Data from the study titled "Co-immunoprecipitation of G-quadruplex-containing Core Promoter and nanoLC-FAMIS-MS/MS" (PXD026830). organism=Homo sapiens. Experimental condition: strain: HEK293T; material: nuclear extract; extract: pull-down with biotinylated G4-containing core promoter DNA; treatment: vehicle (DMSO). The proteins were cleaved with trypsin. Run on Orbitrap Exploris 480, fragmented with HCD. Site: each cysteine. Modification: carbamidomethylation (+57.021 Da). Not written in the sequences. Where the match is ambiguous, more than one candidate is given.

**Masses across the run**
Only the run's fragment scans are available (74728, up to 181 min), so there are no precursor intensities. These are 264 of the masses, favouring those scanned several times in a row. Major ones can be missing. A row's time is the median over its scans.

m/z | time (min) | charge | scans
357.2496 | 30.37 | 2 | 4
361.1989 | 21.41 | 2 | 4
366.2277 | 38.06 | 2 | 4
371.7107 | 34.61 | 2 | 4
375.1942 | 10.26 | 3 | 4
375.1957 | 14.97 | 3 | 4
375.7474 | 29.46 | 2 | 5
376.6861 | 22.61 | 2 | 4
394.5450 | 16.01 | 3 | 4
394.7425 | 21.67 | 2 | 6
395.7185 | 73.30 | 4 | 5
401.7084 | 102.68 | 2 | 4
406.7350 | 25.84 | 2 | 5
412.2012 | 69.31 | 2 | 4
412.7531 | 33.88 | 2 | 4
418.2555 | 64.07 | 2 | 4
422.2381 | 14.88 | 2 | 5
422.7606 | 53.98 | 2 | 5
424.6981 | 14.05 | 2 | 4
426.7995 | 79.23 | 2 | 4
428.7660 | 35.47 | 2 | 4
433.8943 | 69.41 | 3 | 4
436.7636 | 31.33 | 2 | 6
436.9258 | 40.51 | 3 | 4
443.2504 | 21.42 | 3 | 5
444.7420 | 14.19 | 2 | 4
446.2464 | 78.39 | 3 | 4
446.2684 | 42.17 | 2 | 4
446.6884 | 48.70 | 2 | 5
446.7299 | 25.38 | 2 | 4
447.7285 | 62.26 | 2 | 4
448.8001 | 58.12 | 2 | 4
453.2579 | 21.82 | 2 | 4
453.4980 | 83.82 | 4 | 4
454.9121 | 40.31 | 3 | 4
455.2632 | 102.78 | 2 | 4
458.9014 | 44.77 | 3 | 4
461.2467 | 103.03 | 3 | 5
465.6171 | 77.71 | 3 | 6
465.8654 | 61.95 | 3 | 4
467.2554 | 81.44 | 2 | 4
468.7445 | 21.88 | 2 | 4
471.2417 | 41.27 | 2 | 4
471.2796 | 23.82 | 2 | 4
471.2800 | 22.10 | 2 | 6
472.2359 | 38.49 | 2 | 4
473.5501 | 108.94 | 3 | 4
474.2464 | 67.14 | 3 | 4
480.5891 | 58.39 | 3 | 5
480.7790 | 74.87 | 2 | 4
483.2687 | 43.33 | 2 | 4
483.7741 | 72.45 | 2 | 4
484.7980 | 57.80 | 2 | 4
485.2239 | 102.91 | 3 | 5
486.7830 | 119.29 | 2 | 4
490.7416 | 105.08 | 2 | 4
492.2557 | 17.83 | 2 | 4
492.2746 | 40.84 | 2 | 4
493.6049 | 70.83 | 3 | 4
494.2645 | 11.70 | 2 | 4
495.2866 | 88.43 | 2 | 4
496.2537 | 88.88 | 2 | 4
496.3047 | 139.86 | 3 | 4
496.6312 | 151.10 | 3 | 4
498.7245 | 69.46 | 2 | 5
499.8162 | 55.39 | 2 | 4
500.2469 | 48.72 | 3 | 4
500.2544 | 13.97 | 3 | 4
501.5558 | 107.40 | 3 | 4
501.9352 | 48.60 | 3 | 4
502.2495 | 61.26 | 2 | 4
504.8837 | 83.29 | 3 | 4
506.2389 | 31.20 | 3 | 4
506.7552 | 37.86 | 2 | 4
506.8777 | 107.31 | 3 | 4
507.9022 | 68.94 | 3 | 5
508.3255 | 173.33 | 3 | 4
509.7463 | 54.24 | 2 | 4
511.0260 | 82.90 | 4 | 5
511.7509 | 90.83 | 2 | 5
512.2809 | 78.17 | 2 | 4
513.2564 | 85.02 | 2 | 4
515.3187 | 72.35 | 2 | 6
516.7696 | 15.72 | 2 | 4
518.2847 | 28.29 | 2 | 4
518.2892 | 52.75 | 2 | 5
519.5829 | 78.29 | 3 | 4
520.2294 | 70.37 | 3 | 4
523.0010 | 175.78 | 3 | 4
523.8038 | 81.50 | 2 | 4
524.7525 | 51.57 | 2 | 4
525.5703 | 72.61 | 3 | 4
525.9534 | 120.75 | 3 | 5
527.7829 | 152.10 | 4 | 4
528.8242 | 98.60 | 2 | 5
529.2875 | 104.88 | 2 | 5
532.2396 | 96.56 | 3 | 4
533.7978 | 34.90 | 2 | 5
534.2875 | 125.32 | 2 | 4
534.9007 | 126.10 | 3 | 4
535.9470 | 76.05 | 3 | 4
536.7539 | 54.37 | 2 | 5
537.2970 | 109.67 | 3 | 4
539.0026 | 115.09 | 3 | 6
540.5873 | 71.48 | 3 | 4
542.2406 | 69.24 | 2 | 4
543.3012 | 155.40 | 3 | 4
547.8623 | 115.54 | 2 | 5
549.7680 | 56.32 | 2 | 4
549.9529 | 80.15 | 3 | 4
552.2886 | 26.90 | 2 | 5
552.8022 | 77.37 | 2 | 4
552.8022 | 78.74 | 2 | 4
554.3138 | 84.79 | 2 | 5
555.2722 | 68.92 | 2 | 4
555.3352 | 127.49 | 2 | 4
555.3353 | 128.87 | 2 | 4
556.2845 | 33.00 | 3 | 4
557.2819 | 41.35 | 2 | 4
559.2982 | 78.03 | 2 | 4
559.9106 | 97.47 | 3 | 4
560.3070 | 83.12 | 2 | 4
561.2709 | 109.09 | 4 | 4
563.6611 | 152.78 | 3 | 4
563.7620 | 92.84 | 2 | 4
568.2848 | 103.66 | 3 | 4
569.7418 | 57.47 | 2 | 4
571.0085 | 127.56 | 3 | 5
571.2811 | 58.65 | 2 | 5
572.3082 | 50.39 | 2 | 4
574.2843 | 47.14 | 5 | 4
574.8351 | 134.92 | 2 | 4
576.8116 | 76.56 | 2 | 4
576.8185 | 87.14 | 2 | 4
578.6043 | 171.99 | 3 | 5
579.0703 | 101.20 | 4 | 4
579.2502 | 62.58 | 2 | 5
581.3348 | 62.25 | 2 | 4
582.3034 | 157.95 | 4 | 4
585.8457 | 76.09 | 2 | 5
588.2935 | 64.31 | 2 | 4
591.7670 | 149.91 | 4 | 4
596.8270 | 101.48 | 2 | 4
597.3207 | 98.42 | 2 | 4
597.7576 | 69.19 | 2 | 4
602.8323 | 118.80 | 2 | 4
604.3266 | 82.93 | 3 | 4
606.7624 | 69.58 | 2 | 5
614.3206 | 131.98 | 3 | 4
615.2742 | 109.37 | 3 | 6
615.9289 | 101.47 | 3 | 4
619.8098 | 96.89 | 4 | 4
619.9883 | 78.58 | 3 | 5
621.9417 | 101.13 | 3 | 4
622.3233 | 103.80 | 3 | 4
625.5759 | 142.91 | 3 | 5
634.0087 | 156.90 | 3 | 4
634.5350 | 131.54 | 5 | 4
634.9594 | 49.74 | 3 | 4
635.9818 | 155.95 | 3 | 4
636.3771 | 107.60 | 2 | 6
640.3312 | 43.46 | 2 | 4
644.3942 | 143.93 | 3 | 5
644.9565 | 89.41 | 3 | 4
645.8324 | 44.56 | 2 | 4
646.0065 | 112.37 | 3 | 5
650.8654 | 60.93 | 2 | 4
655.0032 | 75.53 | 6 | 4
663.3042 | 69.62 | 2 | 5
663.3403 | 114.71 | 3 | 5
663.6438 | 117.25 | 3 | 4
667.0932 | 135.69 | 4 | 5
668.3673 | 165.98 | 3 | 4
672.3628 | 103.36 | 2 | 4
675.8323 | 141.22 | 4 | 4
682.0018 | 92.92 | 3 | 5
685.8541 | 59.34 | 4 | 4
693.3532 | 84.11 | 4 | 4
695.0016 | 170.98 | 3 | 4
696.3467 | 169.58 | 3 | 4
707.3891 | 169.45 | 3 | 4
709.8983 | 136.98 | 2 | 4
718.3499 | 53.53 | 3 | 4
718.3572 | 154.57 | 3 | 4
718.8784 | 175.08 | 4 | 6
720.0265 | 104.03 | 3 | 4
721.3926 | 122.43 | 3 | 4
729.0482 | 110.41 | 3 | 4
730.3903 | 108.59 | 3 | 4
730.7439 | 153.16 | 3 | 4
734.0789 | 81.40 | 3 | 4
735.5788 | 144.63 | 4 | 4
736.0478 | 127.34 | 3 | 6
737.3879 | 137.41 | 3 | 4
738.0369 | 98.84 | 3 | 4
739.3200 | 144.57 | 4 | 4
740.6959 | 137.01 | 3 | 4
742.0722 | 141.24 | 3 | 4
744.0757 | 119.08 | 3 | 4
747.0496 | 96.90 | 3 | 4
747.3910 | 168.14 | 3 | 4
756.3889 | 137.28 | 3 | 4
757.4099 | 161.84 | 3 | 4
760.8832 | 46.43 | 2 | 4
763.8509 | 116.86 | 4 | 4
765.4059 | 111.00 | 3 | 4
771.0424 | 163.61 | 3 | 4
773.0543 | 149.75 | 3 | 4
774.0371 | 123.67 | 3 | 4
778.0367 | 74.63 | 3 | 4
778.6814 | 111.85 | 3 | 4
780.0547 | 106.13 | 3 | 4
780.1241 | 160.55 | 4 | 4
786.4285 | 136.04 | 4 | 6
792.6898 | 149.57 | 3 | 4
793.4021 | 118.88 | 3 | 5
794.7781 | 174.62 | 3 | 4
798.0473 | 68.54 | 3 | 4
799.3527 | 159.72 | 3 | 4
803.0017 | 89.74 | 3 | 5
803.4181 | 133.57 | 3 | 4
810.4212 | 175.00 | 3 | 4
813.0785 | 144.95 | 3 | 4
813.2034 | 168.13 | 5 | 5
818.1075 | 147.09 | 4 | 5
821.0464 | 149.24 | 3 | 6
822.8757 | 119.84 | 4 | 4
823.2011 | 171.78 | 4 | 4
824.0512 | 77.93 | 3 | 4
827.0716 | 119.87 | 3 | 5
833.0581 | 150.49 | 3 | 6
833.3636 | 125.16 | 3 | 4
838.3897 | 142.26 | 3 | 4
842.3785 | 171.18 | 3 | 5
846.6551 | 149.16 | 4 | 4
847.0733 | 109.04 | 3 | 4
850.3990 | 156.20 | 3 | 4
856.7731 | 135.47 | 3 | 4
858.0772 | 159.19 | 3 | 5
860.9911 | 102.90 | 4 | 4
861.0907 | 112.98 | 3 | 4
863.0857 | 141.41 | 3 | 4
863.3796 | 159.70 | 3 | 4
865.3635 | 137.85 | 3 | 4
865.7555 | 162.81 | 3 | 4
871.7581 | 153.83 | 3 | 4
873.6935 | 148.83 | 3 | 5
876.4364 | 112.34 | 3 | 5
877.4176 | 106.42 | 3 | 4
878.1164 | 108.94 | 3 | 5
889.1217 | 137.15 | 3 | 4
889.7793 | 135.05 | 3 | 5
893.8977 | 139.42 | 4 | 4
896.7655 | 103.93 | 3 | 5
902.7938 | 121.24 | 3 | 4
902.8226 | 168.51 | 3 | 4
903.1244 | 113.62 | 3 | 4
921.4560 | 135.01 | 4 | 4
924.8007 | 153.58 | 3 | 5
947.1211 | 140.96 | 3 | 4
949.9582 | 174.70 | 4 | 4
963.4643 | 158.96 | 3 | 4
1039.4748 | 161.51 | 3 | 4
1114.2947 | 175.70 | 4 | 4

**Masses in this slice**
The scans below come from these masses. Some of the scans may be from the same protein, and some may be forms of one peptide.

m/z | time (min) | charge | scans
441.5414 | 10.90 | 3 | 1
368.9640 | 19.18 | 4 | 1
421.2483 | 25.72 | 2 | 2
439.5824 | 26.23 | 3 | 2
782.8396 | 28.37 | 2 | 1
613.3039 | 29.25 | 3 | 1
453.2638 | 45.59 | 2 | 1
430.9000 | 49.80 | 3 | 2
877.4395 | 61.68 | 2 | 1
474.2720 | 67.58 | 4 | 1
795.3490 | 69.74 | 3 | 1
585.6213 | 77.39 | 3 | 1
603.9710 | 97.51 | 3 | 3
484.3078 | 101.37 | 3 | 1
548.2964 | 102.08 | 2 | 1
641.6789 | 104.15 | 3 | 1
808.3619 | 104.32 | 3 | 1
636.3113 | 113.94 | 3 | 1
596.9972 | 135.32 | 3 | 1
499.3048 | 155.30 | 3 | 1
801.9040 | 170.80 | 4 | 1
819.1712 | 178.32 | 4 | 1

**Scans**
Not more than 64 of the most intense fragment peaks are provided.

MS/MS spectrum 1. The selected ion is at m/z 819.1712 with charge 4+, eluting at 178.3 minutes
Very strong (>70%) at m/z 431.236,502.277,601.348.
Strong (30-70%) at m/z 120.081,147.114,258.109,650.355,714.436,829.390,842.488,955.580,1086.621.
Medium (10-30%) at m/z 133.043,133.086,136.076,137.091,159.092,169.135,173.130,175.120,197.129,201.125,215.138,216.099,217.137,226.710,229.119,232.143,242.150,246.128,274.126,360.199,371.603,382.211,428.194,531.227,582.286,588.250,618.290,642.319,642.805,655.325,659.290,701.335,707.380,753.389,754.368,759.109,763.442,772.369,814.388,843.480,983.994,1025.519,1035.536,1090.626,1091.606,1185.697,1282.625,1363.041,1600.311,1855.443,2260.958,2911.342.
Proposed peptide: LCGAEGLAGPVQEVACLFNTVMLQLVAAQGR at M+1 (0.98)
Ion assignments:
ion	m/z
y5	502.277
y6	601.348
y4	431.236
imm F	120.081
y7	714.436
y10	1086.621
y8	842.488
b9	829.390
internal QE	258.109
y9	955.580
b8	772.369
b7	701.335
y3	360.199
y11	1185.697
b11	1025.519
b6	588.250
y2	232.143
imm C(cam)	133.043
y1	175.120
internal PV-CO	169.135
internal TV	201.125
internal NT	216.099
b8-H2O	754.368
internal TV-CO	173.130
b13	1282.625
internal LQ	242.150
internal GPVQ	382.211
b2	274.126
internal EV	229.119
a2	246.128
internal PV	197.129
b5	531.227

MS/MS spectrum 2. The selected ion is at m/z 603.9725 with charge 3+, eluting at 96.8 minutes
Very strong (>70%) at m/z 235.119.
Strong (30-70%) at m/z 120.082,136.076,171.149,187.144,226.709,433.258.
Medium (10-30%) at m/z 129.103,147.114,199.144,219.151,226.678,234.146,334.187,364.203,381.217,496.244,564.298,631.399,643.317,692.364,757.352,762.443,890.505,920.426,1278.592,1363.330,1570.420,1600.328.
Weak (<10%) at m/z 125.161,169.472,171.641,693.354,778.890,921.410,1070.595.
Proposed peptide: VVPHVVMQYNFDFSK (0.99)
Ion assignments:
ion	m/z
internal PH	235.119
a2	171.149
imm Y	136.076
imm F	120.082
b4	433.258
y3	381.217
y2	234.146
internal VPH	334.187
y4	496.244
y5	643.317
b2	199.144
internal PHVVM	564.298
y7	920.426
internal PHVVMQ	692.364
y1-H2O	129.103
b6	631.399
y10	1278.592
y6	757.352
y1	147.114
b8	890.505
b7	762.443

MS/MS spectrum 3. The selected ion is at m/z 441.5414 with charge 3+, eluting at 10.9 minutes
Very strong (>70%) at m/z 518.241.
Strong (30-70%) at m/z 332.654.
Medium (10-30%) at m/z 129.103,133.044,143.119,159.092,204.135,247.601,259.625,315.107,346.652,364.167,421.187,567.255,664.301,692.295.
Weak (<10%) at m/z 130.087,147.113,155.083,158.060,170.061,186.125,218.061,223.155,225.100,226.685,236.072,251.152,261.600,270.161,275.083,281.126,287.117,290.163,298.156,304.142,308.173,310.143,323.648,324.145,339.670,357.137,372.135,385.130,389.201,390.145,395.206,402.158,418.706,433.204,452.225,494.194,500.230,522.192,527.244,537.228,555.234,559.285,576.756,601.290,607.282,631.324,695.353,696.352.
Proposed peptide: GLHSCHIPGCGK (0.99)
Ion assignments:
ion	m/z
y5	518.241
y4	421.187
b6	692.295
b6²⁺	346.652
a6	664.301
y3	364.167
y1-H2O	129.103
y5²⁺	259.625
a2	143.119
y2	204.135
imm C(cam)	133.044
b5	555.234
internal HSCH	522.192
b3	308.173
internal HSC	385.130
internal PGCG	372.135
b3-H2O	290.163
y1	147.113
b5-H2O	537.228
y1-NH3	130.087
internal PG	155.083
y6	631.324
internal GC	218.061
y2-H2O	186.125
internal HS	225.100
internal LH	251.152
internal GCG	275.083
b4	395.206
y10²⁺	576.756
internal LH-CO	223.155
a5	527.244

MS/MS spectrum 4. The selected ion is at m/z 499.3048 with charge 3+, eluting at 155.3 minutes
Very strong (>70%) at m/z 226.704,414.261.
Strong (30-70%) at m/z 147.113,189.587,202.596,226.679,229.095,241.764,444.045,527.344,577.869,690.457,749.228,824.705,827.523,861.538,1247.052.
Proposed peptide: GGNLTLLHFLLGLK (0.90)
Ion assignments:
ion	m/z
y7²⁺	414.261
b3	229.095
y6	690.457
y7	827.523
y1	147.113
y9²⁺	527.344
y10²⁺	577.869

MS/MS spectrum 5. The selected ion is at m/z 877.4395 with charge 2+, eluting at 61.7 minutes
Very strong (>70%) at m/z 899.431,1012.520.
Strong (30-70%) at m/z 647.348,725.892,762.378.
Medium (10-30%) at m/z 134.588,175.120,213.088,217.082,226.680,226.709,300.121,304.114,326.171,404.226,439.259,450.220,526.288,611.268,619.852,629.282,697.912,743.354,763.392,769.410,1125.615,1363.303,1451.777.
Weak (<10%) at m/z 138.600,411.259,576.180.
Proposed peptide: SESPDLILHDSGVSAAR (0.99)
Ion assignments:
ion	m/z
y10	1012.520
y9	899.431
y7	647.348
y8	762.378
y14²⁺	725.892
y11	1125.615
internal PD	213.088
y15²⁺	769.410
internal PDL	326.171
internal PDLI	439.259
b6	629.282
y9²⁺	450.220
b6-H2O	611.268
b2	217.082
y12²⁺	619.852
b3	304.114
y1	175.120
internal SPD	300.121
y4	404.226

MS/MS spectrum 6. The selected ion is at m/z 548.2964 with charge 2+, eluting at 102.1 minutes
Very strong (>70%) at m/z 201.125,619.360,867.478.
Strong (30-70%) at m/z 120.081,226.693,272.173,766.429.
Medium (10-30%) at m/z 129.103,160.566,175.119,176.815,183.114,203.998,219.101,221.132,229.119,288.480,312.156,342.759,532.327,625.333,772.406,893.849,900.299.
Proposed peptide: EVTFSFIPR (0.99)
Ion assignments:
ion	m/z
y5	619.360
a2	201.125
y7	867.478
imm F	120.081
y6	766.429
y2	272.173
b2	229.119
y1	175.119
y4	532.327
b3-H2O	312.156

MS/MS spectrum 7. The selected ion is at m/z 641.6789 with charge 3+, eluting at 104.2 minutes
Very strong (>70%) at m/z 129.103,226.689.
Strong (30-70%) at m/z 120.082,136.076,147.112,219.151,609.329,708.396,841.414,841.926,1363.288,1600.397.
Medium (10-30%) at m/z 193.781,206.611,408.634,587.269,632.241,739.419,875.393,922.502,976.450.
Proposed peptide: KLPREDVYDVVEGYIK (0.90)
Ion assignments:
ion	m/z
y1-H2O	129.103
imm Y	136.076
y5	609.329
y6	708.396
y1	147.112
y14²⁺	841.414
b6	739.419
y8	922.502

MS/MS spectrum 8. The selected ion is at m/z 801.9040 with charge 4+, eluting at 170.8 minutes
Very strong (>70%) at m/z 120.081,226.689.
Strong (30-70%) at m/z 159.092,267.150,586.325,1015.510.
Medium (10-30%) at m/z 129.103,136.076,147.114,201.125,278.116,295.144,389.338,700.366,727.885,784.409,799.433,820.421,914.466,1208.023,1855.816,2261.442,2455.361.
Proposed peptide: FFTGQLLNHIASLYNWNGITDVNPENVK (0.90)
Ion assignments:
ion	m/z
imm F	120.081
a2	267.150
imm W	159.092
y9	1015.510
y5	586.325
imm Y	136.076
y6	700.366
y1-H2O	129.103
y1	147.114
y8	914.466
b2	295.144
y7	799.433
internal YN	278.116
internal SL	201.125

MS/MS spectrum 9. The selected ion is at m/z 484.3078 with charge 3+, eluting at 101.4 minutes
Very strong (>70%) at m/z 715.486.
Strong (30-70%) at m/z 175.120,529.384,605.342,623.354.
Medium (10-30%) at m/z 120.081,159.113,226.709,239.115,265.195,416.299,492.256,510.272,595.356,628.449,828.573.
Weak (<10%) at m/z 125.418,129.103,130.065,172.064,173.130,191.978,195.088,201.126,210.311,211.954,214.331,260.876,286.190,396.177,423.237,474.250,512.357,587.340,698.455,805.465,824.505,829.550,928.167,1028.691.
Proposed peptide: HTALSLISVILKR (0.99)
Ion assignments:
ion	m/z
y6	715.486
y4	529.384
b6-H2O	605.342
b6	623.354
y1	175.120
y3	416.299
b5-H2O	492.256
y5	628.449
b5	510.272
b2	239.115
y7	828.573
y4²⁺	265.195
a6	595.356
internal LS	201.126
b4	423.237
b8-H2O	805.465
internal LS-CO	173.130
y6-NH3	698.455
y9	1028.691
y4-NH3	512.357
y2-NH3	286.190

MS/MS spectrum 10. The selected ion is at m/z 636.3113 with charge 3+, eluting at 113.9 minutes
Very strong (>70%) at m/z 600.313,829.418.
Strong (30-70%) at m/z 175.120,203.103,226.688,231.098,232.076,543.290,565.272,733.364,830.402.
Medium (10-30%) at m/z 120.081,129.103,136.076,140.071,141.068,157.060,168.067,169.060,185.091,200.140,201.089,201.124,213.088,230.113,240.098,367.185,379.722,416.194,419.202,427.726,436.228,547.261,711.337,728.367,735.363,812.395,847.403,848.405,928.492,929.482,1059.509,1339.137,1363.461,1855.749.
Proposed peptide: ACLSLMTAMVTQGPEAAR (0.90)
Ion assignments:
ion	m/z
y6	600.313
y8	829.418
b8-H2O	830.402
y5	543.290
y1	175.120
b2	232.076
y7	728.367
internal EA	201.089
y7-NH3	711.337
internal LS	201.124
y8-NH3	812.395
y9	928.492
internal TQ	230.113
b8	848.405
y10	1059.509

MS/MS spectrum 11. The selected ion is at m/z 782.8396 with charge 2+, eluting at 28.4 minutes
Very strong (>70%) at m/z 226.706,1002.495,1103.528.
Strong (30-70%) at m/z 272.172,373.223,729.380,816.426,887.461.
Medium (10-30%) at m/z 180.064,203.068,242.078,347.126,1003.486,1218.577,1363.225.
Proposed peptide: GSDSDTDASNLETPR (0.99)
Ion assignments:
ion	m/z
y9	1002.495
y10	1103.528
y8	887.461
y7	816.426
y3	373.223
y2	272.172
y6	729.380
b3-H2O	242.078
y11	1218.577
internal SD	203.068
b4	347.126

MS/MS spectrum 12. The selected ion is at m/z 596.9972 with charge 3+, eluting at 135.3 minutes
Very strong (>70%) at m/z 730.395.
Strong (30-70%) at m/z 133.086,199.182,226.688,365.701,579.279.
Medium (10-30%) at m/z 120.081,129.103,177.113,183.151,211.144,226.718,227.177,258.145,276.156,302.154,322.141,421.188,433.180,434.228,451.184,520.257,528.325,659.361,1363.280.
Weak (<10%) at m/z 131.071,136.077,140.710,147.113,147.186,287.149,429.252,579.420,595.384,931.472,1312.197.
Proposed peptide: LLAMVMVTTVPLVCNK (0.99)
Ion assignments:
ion	m/z
y6	730.395
a2	199.182
y6²⁺	365.701
y3	421.188
y4	520.257
b2	227.177
y1-H2O	129.103
internal AMV	302.154
b5	528.325
b6	659.361
y1	147.113
b4	429.252

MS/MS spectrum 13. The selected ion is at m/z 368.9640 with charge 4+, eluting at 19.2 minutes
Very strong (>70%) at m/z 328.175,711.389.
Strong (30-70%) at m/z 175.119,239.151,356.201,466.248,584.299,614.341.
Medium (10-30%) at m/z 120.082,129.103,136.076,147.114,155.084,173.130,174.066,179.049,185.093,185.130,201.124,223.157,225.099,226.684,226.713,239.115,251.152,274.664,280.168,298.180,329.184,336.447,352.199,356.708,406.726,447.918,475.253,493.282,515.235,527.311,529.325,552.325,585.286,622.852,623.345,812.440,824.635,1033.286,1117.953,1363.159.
Proposed peptide: LPSLLHTPSSHKR (0.99)
Ion assignments:
ion	m/z
y6	711.389
y1	175.119
y6²⁺	356.201
y8-H2O²⁺	466.248
y5	614.341
y7	812.440
y11-H2O²⁺	622.852
y11-NH3²⁺	623.345
b3	298.180
b3-H2O	280.168
internal LHT	352.199
y7²⁺	406.726
y8²⁺	475.253
y4	527.311

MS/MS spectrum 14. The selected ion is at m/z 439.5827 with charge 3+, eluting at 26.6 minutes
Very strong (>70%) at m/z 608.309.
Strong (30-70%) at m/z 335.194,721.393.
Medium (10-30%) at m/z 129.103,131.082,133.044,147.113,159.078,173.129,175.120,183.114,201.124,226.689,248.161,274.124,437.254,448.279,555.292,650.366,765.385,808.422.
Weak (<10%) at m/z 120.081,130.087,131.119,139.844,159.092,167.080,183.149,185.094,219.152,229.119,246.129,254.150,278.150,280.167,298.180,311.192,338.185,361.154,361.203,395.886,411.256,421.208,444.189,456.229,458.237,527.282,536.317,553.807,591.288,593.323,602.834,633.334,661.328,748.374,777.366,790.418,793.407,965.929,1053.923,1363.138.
Relative to scan 13, the neutral mass is about 156.10 Da lighter. Recurring here: scan 13's b3. Moved by the same mass, divided by the ion's charge: that scan's y5 to 458.237 (y4 here), y6 to 555.292 (y5 here), y6²⁺ to 278.150 (y5²⁺ here).
Proposed peptide: LPSLLHTPSSHK (0.90)
Ion assignments:
ion	m/z
y1	147.113
y1-H2O	129.103
y5	555.292
y1-NH3	130.087
y10²⁺	553.807
y7	793.407
b3-H2O	280.167
b3	298.180
y11-H2O²⁺	593.323
b4	411.256
y5²⁺	278.150
y4	458.237
a2	183.149

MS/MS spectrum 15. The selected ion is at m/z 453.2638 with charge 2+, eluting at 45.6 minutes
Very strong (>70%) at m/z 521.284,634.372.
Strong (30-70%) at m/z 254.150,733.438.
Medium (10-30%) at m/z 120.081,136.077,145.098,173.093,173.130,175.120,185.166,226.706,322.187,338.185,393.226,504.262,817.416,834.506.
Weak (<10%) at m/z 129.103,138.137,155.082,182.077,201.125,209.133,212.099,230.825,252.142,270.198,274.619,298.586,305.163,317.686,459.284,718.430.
Proposed peptide: ATVIQAFR (0.99)
Ion assignments:
ion	m/z
y5	634.372
y4	521.284
y6	733.438
b3-H2O	254.150
y3	393.226
y1	175.120
a2	145.098
b2	173.093
internal TV-CO	173.130
y4-NH3	504.262
y2	322.187
imm F	120.081
b2-H2O	155.082
y2-NH3	305.163
internal TV	201.125
y5²⁺	317.686

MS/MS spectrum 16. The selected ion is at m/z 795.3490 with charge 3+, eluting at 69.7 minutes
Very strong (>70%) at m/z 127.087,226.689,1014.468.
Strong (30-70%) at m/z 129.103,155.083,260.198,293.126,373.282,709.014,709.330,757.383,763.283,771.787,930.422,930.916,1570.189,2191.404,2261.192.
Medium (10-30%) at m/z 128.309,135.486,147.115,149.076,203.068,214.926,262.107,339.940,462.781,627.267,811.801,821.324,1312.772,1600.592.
Proposed peptide: SDGPPAACDAHQCDDAETILLK (0.90)
Ion assignments:
ion	m/z
y18²⁺	1014.468
y16²⁺ 13C	930.916
y3	373.282
y1-H2O	129.103
y16²⁺	930.422
y13²⁺	757.383
y2	260.198
b2	203.068
y1	147.115

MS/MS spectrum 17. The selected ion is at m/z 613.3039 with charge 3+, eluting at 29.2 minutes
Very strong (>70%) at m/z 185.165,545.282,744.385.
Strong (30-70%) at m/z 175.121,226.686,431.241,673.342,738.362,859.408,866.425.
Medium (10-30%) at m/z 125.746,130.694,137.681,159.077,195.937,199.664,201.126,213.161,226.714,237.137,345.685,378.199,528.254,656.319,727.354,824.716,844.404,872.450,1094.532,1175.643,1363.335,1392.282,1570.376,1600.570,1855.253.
Proposed peptide: LVVHCEQLDAQNQQR (0.99)
Ion assignments:
ion	m/z
y6	744.385
y4	545.282
a2	185.165
y7	859.408
b7	866.425
y5	673.342
y1	175.121
b6	738.362
y3	431.241
y6-NH3	727.354
y4-NH3	528.254
b9	1094.532
y5-NH3	656.319
b2	213.161
internal VH	237.137

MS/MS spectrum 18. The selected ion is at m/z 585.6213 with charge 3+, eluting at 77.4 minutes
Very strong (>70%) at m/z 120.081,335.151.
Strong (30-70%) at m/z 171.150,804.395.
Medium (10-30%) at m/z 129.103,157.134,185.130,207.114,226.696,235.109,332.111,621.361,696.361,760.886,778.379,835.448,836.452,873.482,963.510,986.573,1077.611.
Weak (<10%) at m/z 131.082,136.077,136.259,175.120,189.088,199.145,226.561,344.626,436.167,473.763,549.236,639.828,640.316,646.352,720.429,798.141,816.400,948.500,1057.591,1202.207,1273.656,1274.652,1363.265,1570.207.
Proposed peptide: FSELTRPEFVVDCR (0.99)
Ion assignments:
ion	m/z
imm F	120.081
y2	335.151
y13²⁺	804.395
internal VV-CO	171.150
y12²⁺	760.886
a2	207.114
y11²⁺	696.361
b2	235.109
y10²⁺	639.828
internal VV	199.145
y1	175.120

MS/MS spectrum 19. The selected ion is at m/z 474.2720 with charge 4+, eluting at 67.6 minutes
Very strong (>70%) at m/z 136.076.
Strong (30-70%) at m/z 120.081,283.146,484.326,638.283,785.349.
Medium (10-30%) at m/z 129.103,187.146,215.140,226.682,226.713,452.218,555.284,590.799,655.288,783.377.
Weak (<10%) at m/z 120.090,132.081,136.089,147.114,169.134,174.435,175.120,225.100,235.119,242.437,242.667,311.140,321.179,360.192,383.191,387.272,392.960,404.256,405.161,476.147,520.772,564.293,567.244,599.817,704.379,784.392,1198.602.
Proposed peptide: SHFTRPAGVSSAVIPVLR (0.90)
Ion assignments:
ion	m/z
imm F	120.081
y4	484.326
b11-H2O²⁺	555.284
b12-H2O²⁺	590.799
b2	225.100
y1	175.120
y4²⁺	242.667
b11²⁺	564.293
b12	1198.602
b10²⁺	520.772
y3	387.272

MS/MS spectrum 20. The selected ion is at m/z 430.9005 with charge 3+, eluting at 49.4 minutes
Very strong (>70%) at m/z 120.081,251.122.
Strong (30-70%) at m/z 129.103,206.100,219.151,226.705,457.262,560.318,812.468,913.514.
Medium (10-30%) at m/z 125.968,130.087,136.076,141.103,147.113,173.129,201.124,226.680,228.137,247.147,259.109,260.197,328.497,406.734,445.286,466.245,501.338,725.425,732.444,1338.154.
Proposed peptide: MFVTSSHLQLK (0.99)
Ion assignments:
ion	m/z
imm F	120.081
a2	251.122
y8	913.514
y1-H2O	129.103
y7	812.468
y8²⁺	457.262
y1	147.113
y1-NH3	130.087
internal VT	201.124
internal VT-CO	173.129
y2	260.197
y4	501.338
y6	725.425
y7²⁺	406.734
internal SHLQ	466.245

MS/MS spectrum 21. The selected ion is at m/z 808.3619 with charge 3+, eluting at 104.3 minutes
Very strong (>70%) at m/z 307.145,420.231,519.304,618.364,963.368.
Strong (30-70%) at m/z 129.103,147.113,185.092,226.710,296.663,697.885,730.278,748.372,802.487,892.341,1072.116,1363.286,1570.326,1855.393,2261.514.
Proposed peptide: MVCEAADDAPSSEEEAIVVLCK (0.90)
Ion assignments:
ion	m/z
y5	618.364
b9	963.368
y2	307.145
y4	519.304
y3	420.231
y1-H2O	129.103
y7	802.487
y1	147.113
internal PS	185.092

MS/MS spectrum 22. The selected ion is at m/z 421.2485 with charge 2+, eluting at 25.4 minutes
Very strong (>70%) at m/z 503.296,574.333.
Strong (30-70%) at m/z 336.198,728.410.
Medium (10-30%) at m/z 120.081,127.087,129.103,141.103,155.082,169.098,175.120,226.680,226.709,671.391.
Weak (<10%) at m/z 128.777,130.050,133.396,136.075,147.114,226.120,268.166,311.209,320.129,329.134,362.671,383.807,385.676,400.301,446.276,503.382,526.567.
Proposed peptide: LGPAGASLR (0.99)
Ion assignments:
ion	m/z
y6	574.333
y5	503.296
y7²⁺	336.198
y8	728.410
internal PA-CO	141.103
internal GP	155.082
internal PA	169.098
y7	671.391
y1	175.120
internal GP-CO	127.087
y4	446.276
internal GPA	226.120
b3	268.166

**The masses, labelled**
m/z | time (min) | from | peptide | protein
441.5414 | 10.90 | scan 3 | GLHSCHIPGCGK | SP9 (or a close relative)
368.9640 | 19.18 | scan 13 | LPSLLHTPSSHKR | URB1
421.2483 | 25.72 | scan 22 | LGPAGASLR | SP9 (or a close relative)
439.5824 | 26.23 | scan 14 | LPSLLHTPSSHK | URB1
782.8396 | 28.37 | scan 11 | GSDSDTDASNLETPR | SP9
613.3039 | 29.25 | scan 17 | LVVHCEQLDAQNQQR | URB1
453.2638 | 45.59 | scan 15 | ATVIQAFR | URB1
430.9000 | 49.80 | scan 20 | MFVTSSHLQLK | URB1
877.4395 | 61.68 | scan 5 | SESPDLILHDSGVSAAR | SP9
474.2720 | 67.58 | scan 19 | SHFTRPAGVSSAVIPVLR | URB1
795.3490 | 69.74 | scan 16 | SDGPPAACDAHQCDDAETILLK | URB1
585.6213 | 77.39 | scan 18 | FSELTRPEFVVDCR | URB1
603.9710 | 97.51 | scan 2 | VVPHVVMQYNFDFSK | URB1
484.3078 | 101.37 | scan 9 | HTALSLISVILKR | URB1
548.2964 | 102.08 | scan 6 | EVTFSFIPR | URB1
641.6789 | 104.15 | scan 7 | KLPREDVYDVVEGYIK | URB1
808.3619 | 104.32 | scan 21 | MVCEAADDAPSSEEEAIVVLCK | URB1
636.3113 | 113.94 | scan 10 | ACLSLMTAMVTQGPEAAR | URB1
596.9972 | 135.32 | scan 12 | LLAMVMVTTVPLVCNK | URB1
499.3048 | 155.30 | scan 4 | GGNLTLLHFLLGLK | URB1
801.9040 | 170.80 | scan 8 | FFTGQLLNHIASLYNWNGITDVNPENVK | URB1
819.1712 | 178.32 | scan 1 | LCGAEGLAGPVQEVACLFNTVMLQLVAAQGR at M+1 | URB1

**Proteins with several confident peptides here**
- Scans 1, 2, 4, 6, 7, 8, 9, 10, 12, 13, 14, 15, 16, 17, 18, 19, 20 and 21: 18 peptides of Nucleolar pre-ribosomal-associated protein 1 (URB1, O60287). These scans cover residues 58-73, 149-166, 265-292, 335-348, 377-385, 422-437, 453-465, 534-555, 568-582, 644-654, 964-978, 1282-1299, 1345-1357, 1647-1660, 1954-1961, 2156-2186 and 2241-2262 of its 2271 residues.
- Scans 3, 5, 11 and 22: 4 peptides of Transcription factor Sp9 (SP9, P0CG40). These scans cover residues 319-327, 330-341 and 423-454 of its 484 residues. 2 of the peptides could also come from a close relative.